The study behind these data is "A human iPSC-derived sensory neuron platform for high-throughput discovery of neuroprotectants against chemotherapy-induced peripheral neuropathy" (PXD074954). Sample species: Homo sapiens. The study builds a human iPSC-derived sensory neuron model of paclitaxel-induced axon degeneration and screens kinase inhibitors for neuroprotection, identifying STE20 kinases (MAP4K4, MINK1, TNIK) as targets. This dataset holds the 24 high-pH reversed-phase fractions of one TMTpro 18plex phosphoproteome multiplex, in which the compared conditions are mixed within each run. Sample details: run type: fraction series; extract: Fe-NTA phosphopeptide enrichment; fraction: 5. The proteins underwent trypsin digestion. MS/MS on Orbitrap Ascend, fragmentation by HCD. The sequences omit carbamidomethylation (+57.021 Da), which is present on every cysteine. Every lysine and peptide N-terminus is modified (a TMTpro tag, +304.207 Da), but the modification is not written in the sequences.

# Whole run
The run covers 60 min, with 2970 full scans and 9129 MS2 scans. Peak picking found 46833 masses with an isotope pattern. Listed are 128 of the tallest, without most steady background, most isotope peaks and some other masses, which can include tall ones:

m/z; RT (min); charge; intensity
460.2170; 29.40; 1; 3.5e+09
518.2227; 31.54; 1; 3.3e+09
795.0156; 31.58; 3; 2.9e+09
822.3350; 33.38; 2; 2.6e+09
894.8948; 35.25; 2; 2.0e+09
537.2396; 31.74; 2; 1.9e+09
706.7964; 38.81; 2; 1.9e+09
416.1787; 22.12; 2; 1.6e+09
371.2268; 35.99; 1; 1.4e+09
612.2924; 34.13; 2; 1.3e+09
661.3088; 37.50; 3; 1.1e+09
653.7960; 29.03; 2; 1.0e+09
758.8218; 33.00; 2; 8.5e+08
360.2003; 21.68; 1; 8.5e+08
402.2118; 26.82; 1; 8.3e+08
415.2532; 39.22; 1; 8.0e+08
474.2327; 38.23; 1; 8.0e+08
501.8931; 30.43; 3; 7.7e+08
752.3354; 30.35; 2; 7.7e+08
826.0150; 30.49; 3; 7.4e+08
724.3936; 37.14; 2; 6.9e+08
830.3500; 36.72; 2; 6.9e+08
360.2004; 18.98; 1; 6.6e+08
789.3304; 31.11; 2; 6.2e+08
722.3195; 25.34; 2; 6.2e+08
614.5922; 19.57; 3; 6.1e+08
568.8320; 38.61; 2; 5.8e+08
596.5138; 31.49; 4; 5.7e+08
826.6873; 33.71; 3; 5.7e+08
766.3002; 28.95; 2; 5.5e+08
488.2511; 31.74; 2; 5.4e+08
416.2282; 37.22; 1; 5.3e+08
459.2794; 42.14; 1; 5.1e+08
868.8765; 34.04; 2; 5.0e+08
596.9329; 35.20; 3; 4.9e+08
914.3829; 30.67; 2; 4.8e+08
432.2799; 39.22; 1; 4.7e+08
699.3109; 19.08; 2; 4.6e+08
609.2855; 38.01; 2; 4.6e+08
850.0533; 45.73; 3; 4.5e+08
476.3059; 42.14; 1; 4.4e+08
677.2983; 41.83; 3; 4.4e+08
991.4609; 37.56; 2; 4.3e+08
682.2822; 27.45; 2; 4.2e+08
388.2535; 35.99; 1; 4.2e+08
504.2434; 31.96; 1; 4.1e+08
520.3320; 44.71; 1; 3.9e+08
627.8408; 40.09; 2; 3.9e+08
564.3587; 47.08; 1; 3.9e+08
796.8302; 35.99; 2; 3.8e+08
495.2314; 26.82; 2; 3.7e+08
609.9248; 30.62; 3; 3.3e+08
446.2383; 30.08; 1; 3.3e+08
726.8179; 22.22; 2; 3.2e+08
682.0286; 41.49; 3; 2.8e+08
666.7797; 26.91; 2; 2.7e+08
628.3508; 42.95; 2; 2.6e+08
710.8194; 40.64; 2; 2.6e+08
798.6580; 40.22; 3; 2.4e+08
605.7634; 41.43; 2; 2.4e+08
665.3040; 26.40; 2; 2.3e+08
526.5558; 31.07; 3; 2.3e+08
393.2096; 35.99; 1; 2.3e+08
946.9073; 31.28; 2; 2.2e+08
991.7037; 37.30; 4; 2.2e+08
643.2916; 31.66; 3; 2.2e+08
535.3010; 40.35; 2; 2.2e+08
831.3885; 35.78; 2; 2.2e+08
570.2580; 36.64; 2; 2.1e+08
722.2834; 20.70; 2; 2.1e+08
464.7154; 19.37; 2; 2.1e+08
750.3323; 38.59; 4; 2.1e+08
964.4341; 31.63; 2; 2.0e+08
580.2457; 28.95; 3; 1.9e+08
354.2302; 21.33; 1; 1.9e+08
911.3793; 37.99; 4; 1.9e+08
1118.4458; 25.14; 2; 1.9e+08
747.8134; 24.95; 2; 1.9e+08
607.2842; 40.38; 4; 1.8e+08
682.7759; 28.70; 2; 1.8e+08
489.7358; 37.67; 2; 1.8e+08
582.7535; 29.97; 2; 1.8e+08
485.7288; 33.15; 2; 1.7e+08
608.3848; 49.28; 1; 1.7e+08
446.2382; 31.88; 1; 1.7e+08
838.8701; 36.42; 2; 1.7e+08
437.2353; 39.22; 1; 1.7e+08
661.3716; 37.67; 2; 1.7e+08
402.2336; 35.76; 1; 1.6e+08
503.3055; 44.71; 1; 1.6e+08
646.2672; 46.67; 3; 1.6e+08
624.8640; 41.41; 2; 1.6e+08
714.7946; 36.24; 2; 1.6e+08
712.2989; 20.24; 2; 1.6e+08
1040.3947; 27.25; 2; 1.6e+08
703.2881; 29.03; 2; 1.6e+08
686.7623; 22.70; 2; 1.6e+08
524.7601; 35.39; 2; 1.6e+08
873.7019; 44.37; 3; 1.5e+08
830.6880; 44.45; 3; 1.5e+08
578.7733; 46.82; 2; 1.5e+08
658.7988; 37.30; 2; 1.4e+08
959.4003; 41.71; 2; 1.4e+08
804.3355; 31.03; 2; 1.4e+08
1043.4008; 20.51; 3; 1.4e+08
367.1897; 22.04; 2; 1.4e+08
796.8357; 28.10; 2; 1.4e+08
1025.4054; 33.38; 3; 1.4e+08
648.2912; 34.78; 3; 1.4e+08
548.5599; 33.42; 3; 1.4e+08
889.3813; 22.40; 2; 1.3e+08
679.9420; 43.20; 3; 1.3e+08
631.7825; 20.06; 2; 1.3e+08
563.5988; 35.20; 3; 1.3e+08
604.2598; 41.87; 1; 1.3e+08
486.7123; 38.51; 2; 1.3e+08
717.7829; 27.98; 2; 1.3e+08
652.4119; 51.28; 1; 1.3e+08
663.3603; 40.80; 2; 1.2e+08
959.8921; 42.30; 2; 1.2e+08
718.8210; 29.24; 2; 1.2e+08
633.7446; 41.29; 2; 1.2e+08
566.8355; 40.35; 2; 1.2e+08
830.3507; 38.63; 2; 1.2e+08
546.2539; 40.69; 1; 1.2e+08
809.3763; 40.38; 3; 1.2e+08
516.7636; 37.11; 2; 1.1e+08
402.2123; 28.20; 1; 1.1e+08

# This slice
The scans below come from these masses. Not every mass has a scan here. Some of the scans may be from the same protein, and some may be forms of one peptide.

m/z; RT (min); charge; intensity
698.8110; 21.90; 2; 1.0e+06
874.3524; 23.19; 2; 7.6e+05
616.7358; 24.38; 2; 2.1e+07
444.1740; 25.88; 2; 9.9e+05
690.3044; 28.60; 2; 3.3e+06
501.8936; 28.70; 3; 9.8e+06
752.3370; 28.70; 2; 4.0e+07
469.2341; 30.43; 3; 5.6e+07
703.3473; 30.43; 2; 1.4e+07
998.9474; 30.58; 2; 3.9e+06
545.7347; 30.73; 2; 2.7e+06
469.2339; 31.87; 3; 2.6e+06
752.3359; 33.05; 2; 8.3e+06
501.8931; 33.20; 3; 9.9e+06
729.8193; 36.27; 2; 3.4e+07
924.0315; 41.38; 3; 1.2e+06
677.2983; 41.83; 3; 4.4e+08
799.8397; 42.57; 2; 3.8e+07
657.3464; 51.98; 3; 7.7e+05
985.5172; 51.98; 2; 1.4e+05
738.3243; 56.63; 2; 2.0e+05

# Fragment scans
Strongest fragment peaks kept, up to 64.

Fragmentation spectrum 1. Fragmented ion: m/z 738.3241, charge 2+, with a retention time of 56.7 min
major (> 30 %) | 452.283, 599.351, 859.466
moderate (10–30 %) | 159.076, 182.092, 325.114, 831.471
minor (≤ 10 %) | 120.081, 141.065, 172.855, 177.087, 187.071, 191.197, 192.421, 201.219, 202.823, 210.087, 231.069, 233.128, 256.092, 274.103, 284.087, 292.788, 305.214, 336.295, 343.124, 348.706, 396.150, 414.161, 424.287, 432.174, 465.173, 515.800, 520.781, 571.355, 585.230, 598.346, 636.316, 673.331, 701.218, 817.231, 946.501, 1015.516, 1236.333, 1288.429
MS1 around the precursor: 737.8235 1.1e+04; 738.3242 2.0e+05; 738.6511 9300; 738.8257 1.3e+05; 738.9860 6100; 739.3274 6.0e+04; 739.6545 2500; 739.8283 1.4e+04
Fragment annotation:
* 599.351 = b2
* 859.466 = b4
* 452.283 = b1
* 831.471 = a4
* 159.076 = y2-H2O
* 571.355 = a2
* 424.287 = a1
* 120.081 = immonium F
* 187.071 = internal AD
* 1015.516 = b6-H3PO4
* 701.218 = internal PYSS[Phospho]AD
* 305.214 = tag ion
* 946.501 = b5
* 274.103 = y3-H2O
* 177.087 = y2
* 432.174 = y5-H3PO4
Putative IDs:
1. FFPYSS[Phospho]ADAS (confidence 90%)
2. FFPYSSADAS[Phospho] (confidence 5%)
The doubt is over which residue is modified.

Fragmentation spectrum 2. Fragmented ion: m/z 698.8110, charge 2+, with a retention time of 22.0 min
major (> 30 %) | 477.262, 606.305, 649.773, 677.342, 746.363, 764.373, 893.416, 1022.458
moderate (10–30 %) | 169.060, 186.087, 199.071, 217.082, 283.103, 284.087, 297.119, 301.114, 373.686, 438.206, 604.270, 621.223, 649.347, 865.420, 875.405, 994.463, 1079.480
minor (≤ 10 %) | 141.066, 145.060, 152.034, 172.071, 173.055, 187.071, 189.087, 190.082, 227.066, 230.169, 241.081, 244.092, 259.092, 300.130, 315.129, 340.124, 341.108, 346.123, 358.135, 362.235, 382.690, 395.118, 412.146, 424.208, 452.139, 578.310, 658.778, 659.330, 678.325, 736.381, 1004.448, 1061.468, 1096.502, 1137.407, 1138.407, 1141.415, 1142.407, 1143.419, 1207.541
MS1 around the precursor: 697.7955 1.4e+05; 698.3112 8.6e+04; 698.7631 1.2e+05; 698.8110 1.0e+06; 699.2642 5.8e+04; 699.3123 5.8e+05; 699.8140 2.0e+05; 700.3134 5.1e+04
Fragment annotation:
* 893.416 = b6
* 677.342 = b4
* 606.305 = b3
* 764.373 = b5
* 1022.458 = b7
* 746.363 = b5-H2O
* 477.262 = b2
* 1079.480 = b8
* 186.087 = internal GQ
* 169.060 = internal EG-H2O
* 297.119 = internal EGQ-H2O
* 875.405 = b6-H2O
* 865.420 = a6
* 301.114 = y3-NH3
* 199.071 = internal SE-H2O
* 217.082 = internal SE
* 649.347 = a4
* 994.463 = a7
* 241.081 = internal EE-H2O
* 736.381 = a5
* 358.135 = y4-NH3
* 300.130 = y3-H2O
* 173.055 = y2-NH3
* 259.092 = internal EE
* 1207.541 = b9
* 190.082 = y2
* 172.071 = y2-H2O
* 315.129 = internal EGQ
* 346.123 = internal SEE
* 578.310 = a3
* 1004.448 = b7-H2O
* 362.235 = b1
* 1061.468 = b8-H2O
* 659.330 = b4-H2O
* 187.071 = internal EG
* 189.087 = internal SE-CO
Putative IDs:
1. GDEASEEGQNG (confidence 99%)

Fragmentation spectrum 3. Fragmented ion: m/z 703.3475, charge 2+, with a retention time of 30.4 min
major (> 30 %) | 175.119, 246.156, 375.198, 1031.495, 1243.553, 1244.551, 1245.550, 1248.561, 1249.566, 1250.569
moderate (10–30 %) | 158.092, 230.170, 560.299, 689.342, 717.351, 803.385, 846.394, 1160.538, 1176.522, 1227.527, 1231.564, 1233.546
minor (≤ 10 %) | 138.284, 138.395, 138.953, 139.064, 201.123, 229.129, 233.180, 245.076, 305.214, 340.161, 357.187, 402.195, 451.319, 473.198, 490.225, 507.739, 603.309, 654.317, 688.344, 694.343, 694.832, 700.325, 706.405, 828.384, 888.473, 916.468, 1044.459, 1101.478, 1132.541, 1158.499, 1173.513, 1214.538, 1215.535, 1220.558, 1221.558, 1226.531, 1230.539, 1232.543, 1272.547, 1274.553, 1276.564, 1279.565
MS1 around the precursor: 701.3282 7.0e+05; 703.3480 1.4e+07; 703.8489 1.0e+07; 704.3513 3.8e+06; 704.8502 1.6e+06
Fragment annotation:
* 375.198 = y3
* 246.156 = y2
* 175.119 = y1
* 1031.495 = b7
* 803.385 = b5
* 1160.538 = b8
* 717.351 = y6
* 846.394 = y7
* 158.092 = y1-NH3
* 689.342 = b4
* 560.299 = b3
* 1231.564 = b9
* 229.129 = y2-NH3
* 916.468 = b6
* 357.187 = y3-H2O
* 245.076 = internal DE
* 694.343 = p-H2O++
* 490.225 = y4
* 700.325 = y6-NH3
* 888.473 = a6
* 694.832 = p-NH3++
* 603.309 = y5
* 473.198 = y4-NH3
* 1044.459 = y9
* 1214.538 = b9-NH3
* 1132.541 = a8
* 828.384 = y7-H2O
* 305.214 = tag ion
Putative IDs:
1. GS[Dehydrated]EENLDEAR (confidence 80%)
2. GSE[Dehydrated]ENLDEAR (confidence 5%)
The doubt is over which residue is modified.

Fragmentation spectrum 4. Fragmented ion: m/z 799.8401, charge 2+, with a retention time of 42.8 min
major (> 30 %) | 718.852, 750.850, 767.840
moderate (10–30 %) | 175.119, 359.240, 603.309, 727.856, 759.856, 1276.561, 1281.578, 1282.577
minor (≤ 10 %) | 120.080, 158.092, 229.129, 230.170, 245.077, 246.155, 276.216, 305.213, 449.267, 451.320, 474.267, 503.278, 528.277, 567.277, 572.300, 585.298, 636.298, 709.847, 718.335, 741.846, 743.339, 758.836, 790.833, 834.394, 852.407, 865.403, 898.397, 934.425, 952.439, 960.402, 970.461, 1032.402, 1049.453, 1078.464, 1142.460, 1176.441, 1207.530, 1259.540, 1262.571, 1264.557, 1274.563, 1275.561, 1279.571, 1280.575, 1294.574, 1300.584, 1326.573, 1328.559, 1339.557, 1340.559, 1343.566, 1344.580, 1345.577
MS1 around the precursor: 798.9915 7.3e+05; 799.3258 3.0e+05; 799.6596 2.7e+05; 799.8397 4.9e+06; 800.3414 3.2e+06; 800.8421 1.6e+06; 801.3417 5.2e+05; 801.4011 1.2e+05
Fragment annotation: nothing assigned
Putative IDs: unassigned

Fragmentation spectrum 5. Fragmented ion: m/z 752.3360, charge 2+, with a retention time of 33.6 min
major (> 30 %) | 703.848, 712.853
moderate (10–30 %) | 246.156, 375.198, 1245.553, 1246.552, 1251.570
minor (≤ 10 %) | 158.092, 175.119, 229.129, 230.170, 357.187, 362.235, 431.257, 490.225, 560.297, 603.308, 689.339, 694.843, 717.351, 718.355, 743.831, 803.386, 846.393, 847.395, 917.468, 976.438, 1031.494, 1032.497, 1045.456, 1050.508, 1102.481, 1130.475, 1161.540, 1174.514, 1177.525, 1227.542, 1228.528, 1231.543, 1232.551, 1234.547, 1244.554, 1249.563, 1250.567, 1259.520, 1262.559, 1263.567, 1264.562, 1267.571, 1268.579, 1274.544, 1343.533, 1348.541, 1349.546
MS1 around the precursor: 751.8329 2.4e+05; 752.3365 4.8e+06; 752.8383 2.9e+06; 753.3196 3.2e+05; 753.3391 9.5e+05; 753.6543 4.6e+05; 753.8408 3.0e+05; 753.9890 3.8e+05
Fragment annotation:
* 246.156 = y2
* 375.198 = y3
* 175.119 = y1
* 431.257 = b2-H3PO4
* 1031.494 = b7-H3PO4
* 158.092 = y1-NH3
* 717.351 = y6
* 357.187 = y3-H2O
* 603.308 = y5
* 803.386 = b5-H3PO4
* 362.235 = b1
* 560.297 = b3-H3PO4
* 229.129 = y2-NH3
* 689.339 = b4-H3PO4
* 846.393 = y7
* 490.225 = y4
Putative IDs:
1. GS[Phospho]EENLDEAR (confidence 99%)

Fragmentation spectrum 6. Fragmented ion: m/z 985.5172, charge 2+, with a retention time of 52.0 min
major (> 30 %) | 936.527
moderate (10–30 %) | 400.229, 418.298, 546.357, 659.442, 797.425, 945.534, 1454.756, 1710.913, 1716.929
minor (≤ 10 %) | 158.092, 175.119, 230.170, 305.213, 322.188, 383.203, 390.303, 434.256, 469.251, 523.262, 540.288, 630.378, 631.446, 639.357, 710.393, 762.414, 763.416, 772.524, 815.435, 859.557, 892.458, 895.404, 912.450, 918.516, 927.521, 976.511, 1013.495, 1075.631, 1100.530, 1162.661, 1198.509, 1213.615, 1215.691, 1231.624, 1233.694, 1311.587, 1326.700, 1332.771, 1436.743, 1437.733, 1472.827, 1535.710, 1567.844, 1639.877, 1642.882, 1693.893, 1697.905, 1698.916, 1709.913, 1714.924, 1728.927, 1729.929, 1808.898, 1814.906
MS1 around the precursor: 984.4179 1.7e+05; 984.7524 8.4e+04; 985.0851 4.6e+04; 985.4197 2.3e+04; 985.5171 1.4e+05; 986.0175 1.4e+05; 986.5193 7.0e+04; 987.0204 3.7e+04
Fragment annotation:
* 936.527 = p-H3PO4++
* 400.229 = y3
* 418.298 = b1
* 797.425 = y8-H3PO4
* 546.357 = b2
* 659.442 = b3
* 1454.756 = y14-H3PO4
* 1100.530 = y11-H3PO4
* 772.524 = b4
* 1213.615 = y12-H3PO4
* 1075.631 = b7
* 175.119 = y1
* 390.303 = a1
* 305.213 = tag ion
* 1332.771 = b10
* 1326.700 = y13-H3PO4
* 1472.827 = b12-H3PO4
* 540.288 = y5-H3PO4
* 859.557 = b5
* 895.404 = y8
* 1233.694 = b9
* 1013.495 = y10-H3PO4
* 383.203 = y3-NH3
* 1311.587 = y12
* 976.511 = p-H2O++
* 469.251 = y4-H3PO4
* 158.092 = y1-NH3
* 631.446 = a3
* 1535.710 = y14-NH3
* 1215.691 = b9-H2O
* 710.393 = y7-H3PO4
* 912.450 = y9-H3PO4
* 1162.661 = b8
* 639.357 = y6-H3PO4
* 1198.509 = y11
Putative IDs:
1. IQIISTDSAVAS[Phospho]PQR (confidence 99%)

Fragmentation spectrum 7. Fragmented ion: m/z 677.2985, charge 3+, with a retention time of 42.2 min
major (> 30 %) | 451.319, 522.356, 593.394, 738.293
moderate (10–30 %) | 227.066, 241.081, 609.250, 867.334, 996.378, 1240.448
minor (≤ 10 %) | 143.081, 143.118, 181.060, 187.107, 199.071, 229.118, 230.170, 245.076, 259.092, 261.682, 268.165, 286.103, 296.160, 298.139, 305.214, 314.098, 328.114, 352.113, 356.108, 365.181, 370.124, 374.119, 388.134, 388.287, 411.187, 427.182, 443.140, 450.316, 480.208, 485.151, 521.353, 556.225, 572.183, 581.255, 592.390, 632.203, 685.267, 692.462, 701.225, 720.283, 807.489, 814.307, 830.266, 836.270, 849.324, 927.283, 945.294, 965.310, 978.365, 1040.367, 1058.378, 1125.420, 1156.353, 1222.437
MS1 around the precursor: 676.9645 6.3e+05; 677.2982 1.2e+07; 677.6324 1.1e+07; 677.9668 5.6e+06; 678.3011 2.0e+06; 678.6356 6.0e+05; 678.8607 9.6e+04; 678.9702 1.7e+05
Fragment annotation: nothing assigned
Putative IDs: none found

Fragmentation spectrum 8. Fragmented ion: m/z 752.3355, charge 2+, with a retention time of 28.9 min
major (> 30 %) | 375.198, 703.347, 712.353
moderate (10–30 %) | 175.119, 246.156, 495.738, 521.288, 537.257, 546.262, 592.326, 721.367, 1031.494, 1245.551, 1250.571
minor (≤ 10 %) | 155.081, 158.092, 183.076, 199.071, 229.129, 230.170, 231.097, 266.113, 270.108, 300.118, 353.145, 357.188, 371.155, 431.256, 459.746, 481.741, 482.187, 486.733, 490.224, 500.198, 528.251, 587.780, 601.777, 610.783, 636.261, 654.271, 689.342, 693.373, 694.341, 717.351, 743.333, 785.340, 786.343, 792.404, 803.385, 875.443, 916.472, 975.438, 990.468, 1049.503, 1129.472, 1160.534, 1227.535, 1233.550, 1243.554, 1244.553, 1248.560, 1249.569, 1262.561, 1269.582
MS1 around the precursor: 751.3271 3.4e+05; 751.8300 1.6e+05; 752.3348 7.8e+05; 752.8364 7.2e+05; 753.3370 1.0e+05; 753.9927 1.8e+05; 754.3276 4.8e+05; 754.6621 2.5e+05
The same precursor as scan 5, but 5 min earlier. Shared peaks include that scan's y1, y2, y3, y4 and y6.
Fragment annotation:
* 703.347 = p-H3PO4++
* 375.198 = y3
* 246.156 = y2
* 175.119 = y1
* 1031.494 = b7-H3PO4
* 490.224 = y4
* 431.256 = b2-H3PO4
* 158.092 = y1-NH3
* 975.438 = y8
* 717.351 = y6
* 803.385 = b5-H3PO4
* 743.333 = p-H2O++
* 357.188 = y3-H2O
* 689.342 = b4-H3PO4
* 1160.534 = b8-H3PO4
* 916.472 = b6-H3PO4
* 1129.472 = b7
* 229.129 = y2-NH3
Putative IDs:
1. GS[Phospho]EENLDEAR (confidence 99%)

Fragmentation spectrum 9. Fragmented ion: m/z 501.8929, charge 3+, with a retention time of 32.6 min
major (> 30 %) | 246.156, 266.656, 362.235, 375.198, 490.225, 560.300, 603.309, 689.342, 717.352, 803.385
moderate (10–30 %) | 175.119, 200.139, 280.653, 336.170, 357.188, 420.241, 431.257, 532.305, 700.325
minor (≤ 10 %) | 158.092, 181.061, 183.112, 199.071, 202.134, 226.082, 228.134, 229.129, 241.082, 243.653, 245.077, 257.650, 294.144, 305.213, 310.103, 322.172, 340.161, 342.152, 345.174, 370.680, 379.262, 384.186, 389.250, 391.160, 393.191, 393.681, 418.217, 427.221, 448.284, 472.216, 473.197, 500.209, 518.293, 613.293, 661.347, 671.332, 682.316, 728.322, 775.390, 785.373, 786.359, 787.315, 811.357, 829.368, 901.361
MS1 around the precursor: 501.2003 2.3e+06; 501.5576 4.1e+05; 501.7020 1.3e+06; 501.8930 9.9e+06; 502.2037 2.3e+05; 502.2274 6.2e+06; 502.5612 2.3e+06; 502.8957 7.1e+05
Same neutral mass as scan 8, at another charge, but 4 min later. Shared peaks include scan 8's y1, y2, y3, y4 and y6.
Fragment annotation:
* 490.225 = y4
* 560.300 = b3-H3PO4
* 375.198 = y3
* 246.156 = y2
* 603.309 = y5
* 803.385 = b5-H3PO4
* 689.342 = b4-H3PO4
* 717.352 = y6
* 362.235 = b1
* 175.119 = y1
* 431.257 = b2-H3PO4
* 700.325 = y6-NH3
* 357.188 = y3-H2O
* 200.139 = internal NL-CO
* 158.092 = y1-NH3
* 901.361 = b5
* 829.368 = y7-NH3
* 229.129 = y2-NH3
* 787.315 = b4
* 305.213 = tag ion
* 245.077 = internal DE
* 473.197 = y4-NH3
* 472.216 = y4-H2O
* 228.134 = internal NL
Putative IDs:
1. GS[Phospho]EENLDEAR (confidence 99%)

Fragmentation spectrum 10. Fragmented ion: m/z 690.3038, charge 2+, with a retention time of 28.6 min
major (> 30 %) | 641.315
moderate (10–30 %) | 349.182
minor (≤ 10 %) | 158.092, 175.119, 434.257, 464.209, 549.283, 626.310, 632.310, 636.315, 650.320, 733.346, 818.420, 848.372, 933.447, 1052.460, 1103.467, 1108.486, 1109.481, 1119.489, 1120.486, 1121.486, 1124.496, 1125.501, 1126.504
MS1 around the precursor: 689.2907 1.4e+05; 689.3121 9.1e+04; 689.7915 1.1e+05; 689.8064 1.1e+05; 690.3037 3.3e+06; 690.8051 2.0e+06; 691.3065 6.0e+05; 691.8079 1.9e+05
Fragment annotation:
* 641.315 = p-H3PO4++
* 349.182 = y3
* 733.346 = y7-H3PO4
* 933.447 = b6-H3PO4
* 549.283 = b2
* 175.119 = y1
* 848.372 = y8-H3PO4
* 464.209 = y4
* 434.257 = b1
* 158.092 = y1-NH3
* 636.315 = b3
* 818.420 = b5-H3PO4
Putative IDs:
1. EDSLS[Phospho]DSSR (confidence 95%)

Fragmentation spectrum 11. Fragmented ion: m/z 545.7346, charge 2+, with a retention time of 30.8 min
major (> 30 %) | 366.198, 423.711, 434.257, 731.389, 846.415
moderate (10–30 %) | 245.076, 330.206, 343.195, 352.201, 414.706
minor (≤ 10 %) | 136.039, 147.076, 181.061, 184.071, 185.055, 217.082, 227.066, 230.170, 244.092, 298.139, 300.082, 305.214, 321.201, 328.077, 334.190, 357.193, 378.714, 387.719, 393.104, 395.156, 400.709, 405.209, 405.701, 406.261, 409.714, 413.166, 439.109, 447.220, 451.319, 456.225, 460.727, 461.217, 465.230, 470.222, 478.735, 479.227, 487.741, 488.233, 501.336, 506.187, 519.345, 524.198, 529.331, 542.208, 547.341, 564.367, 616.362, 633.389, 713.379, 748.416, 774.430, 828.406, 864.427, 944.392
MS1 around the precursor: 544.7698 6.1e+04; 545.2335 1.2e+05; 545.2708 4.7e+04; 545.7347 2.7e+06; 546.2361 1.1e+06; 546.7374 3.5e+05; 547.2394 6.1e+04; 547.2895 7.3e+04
Fragment annotation: nothing assigned
Putative IDs: unassigned

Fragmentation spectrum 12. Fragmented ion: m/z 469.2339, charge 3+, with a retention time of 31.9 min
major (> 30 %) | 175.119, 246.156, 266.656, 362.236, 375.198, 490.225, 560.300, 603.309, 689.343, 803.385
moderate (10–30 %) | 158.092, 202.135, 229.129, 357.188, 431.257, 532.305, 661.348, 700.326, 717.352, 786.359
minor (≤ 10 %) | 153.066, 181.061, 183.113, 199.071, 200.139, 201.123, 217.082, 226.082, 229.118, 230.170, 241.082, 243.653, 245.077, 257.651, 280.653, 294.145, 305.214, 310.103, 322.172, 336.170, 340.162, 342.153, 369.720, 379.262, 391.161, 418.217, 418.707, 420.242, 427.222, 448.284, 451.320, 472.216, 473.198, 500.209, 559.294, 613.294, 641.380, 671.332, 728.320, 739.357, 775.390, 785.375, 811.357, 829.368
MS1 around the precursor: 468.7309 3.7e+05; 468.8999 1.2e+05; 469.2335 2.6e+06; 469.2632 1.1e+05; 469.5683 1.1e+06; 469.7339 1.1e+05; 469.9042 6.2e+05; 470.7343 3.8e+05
Relative to scan 8, the neutral mass is about 97.98 Da lighter. The peaks in common include that scan's y1, y2, y3, y4 and y6.
Fragment annotation:
* 490.225 = y4
* 560.300 = b3
* 246.156 = y2
* 375.198 = y3
* 803.385 = b5
* 689.343 = b4
* 175.119 = y1
* 603.309 = y5
* 362.236 = b1
* 717.352 = y6
* 700.326 = y6-NH3
* 431.257 = b2
* 532.305 = a3
* 158.092 = y1-NH3
* 357.188 = y3-H2O
* 661.348 = a4
* 229.129 = y2-NH3
* 786.359 = b5-NH3
* 775.390 = a5
* 829.368 = y7-NH3
* 305.214 = tag ion
* 245.077 = internal DE
* 201.123 = internal LD-CO
* 785.375 = b5-H2O
* 199.071 = internal S[Dehydrated]E
* 181.061 = internal S[Dehydrated]E-H2O
* 671.332 = b4-H2O
* 473.198 = y4-NH3
* 472.216 = y4-H2O
* 217.082 = internal DE-CO
* 229.118 = internal LD
Putative IDs:
1. GS[Dehydrated]EENLDEAR (confidence 85%)

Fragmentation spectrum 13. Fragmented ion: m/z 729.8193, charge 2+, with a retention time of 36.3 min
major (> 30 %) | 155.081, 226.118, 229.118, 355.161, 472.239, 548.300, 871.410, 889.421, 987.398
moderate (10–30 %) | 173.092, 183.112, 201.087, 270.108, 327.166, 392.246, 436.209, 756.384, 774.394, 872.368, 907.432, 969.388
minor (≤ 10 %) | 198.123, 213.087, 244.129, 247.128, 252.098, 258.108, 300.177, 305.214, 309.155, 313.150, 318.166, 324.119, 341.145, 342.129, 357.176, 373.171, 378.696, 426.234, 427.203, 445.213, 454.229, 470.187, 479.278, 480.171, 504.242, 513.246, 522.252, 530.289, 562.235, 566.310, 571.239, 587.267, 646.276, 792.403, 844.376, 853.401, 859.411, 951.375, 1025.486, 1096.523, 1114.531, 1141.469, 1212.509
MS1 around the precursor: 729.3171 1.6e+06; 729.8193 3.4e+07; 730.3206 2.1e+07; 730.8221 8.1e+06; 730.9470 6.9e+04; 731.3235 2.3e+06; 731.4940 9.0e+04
Fragment annotation:
* 987.398 = b6
* 889.421 = b6-H3PO4
* 472.239 = y5
* 355.161 = internal PGAE
* 548.300 = b3-H3PO4
* 226.118 = internal PGA
* 155.081 = internal PG
* 229.118 = y2-H2O
* 392.246 = b1
* 872.368 = b5
* 201.087 = internal AE
* 969.388 = b6-H2O
* 270.108 = internal DPG
* 173.092 = internal AE-CO
* 774.394 = b5-H3PO4
* 454.229 = y5-H2O
* 341.145 = internal DPGA
* 258.108 = internal GAE
* 479.278 = b2
* 213.087 = internal DP
* 646.276 = b3
* 1212.509 = b9
* 587.267 = y6
* 342.129 = internal PED
* 247.128 = y2
* 844.376 = a5
* 1141.469 = b8
* 1114.531 = b9-H3PO4
* 305.214 = tag ion
* 357.176 = y4-H2O
* 324.119 = internal PED-H2O
* 318.166 = y3
Putative IDs:
1. SSS[Phospho]PEDPGAEV (confidence 99%)

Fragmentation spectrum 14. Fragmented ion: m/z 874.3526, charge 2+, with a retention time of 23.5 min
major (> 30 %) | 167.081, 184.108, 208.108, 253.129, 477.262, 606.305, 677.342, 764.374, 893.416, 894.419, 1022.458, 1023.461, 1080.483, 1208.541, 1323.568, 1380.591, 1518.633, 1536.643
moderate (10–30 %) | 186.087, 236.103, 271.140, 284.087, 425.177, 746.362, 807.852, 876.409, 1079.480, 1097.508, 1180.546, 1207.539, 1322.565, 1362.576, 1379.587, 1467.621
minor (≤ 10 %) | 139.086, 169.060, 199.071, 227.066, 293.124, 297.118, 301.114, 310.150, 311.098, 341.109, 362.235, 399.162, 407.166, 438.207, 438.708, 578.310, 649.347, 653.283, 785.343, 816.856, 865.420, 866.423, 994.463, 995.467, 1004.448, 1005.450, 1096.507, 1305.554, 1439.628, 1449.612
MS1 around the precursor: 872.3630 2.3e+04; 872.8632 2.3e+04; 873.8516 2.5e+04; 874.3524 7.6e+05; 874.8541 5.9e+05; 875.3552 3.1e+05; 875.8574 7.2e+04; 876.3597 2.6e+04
Against scan 2, the neutral mass is about 351.08 Da heavier. The peaks in common include that scan's b2, b3, b4, b5, b6, b7, b8 and b9.
Fragment annotation:
* 677.342 = b4
* 894.419 = b6 isotope
* 893.416 = b6
* 1022.458 = b7
* 606.305 = b3
* 764.374 = b5
* 477.262 = b2
* 1079.480 = b8
* 1207.539 = b9
* 746.362 = b5-H2O
* 995.467 = a7 isotope
* 994.463 = a7
* 866.423 = a6 isotope
* 865.420 = a6
* 362.235 = b1
* 649.347 = a4
* 578.310 = a3
* 1004.448 = b7-H2O
Putative IDs:
1. GDEASEEGQNGSS[Phospho]P (confidence 75%)
2. GDEASEEGQNGS[Phospho]SP (confidence 25%)
The doubt is over which residue is modified.

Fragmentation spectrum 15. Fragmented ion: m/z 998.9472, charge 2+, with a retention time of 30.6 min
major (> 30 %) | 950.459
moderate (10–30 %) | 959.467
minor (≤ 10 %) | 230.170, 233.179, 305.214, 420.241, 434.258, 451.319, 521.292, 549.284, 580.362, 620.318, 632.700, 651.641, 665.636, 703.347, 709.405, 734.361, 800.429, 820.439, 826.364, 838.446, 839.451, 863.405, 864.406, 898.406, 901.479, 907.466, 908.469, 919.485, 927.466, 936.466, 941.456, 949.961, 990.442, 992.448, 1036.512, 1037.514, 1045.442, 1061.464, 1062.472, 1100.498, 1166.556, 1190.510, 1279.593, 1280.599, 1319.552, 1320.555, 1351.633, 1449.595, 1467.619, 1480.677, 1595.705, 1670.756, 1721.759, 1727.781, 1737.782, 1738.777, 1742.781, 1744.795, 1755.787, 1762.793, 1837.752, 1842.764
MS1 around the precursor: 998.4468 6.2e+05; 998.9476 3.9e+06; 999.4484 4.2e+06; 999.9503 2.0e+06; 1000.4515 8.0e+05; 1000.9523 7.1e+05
Fragment annotation:
* 451.319 = y1
* 420.241 = b1
* 549.284 = b2
* 734.361 = b4
* 990.442 = p-NH3++
* 580.362 = y2
* 992.448 = b6
* 305.214 = tag ion
* 709.405 = y3
* 863.405 = b5
* 1190.510 = b8-H3PO4
* 620.318 = b3
* 1037.514 = y6-H3PO4 isotope
* 1036.512 = y6-H3PO4
* 521.292 = a2
* 907.466 = y5-H3PO4
* 1279.593 = y8-H3PO4
* 1319.552 = b9-H3PO4
* 838.446 = y4
* 1061.464 = b7-H3PO4
* 949.961 = p-H3PO4++
* 820.439 = y4-H2O
Putative IDs:
1. DEANEES[Phospho]EEEK (confidence 99%)

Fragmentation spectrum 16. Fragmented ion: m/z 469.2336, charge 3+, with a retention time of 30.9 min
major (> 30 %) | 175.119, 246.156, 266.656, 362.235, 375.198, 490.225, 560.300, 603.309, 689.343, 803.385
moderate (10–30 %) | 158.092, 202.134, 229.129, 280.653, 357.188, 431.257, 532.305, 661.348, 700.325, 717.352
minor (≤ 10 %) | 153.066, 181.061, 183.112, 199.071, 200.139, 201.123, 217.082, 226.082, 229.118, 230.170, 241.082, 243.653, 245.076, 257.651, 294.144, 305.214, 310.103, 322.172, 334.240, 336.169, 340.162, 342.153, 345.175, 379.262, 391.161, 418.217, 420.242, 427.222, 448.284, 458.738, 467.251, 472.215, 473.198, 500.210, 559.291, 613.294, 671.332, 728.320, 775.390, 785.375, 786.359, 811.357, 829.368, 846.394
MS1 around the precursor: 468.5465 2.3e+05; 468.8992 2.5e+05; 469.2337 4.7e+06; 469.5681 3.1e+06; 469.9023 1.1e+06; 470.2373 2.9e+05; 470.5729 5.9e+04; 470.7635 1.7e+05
The same precursor as scan 12. Shared peaks include scan 12's b4, b5, y1, y2, y3, y4, y5 and y6.
Fragment annotation:
* 490.225 = y4
* 560.300 = b3
* 246.156 = y2
* 375.198 = y3
* 803.385 = b5
* 689.343 = b4
* 175.119 = y1
* 603.309 = y5
* 362.235 = b1
* 717.352 = y6
* 700.325 = y6-NH3
* 431.257 = b2
* 357.188 = y3-H2O
* 158.092 = y1-NH3
* 532.305 = a3
* 229.129 = y2-NH3
* 661.348 = a4
* 829.368 = y7-NH3
* 305.214 = tag ion
* 775.390 = a5
* 786.359 = b5-NH3
* 245.076 = internal DE
* 785.375 = b5-H2O
* 473.198 = y4-NH3
* 671.332 = b4-H2O
* 199.071 = internal S[Dehydrated]E
* 472.215 = y4-H2O
* 217.082 = internal DE-CO
* 201.123 = internal LD-CO
* 181.061 = internal S[Dehydrated]E-H2O
* 334.240 = a1
* 229.118 = internal LD
* 846.394 = y7
Putative IDs:
1. GS[Dehydrated]EENLDEAR (confidence 85%)

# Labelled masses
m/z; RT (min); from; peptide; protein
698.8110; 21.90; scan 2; GDEASEEGQNG; ADD1
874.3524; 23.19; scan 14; GDEASEEGQNGSS[Phospho]P (site uncertain); ADD1
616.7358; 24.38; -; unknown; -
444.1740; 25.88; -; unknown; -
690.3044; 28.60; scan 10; EDSLS[Phospho]DSSR; FAM161A
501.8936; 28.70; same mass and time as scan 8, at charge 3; GS[Phospho]EENLDEAR; ADD1
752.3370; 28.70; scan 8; GS[Phospho]EENLDEAR; ADD1
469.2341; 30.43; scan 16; GS[Dehydrated]EENLDEAR; ADD1
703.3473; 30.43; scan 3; GS[Dehydrated]EENLDEAR (site uncertain); ADD1
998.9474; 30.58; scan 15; DEANEES[Phospho]EEEK; FAM161A
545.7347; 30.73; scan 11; unknown; -
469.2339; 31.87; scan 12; GS[Dehydrated]EENLDEAR; ADD1
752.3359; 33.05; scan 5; GS[Phospho]EENLDEAR; ADD1
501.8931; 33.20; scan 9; GS[Phospho]EENLDEAR; ADD1
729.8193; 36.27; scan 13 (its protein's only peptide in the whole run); SSS[Phospho]PEDPGAEV; TSSC4 (rests on one peptide)
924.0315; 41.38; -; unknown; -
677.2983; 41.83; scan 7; unknown; -
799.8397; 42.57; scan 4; unknown; -
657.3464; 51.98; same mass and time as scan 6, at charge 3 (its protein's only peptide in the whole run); IQIISTDSAVAS[Phospho]PQR; NR2C2 (rests on one peptide)
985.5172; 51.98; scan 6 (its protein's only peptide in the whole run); IQIISTDSAVAS[Phospho]PQR; NR2C2 (rests on one peptide)
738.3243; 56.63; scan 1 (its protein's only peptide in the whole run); FFPYSS[Phospho]ADAS (site uncertain); STK10 (rests on one peptide)

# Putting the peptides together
- Scans 2, 3, 5, 8, 9, 12, 14 and 16: 3 peptides of Alpha-adducin (ADD1, P35611). These scans cover residues 453-466 and 585-594 of its 737 residues.
- Scans 10 and 15: 2 peptides of Protein FAM161A (FAM161A, Q3B820). These scans cover residues 133-141 and 644-654 of its 660 residues.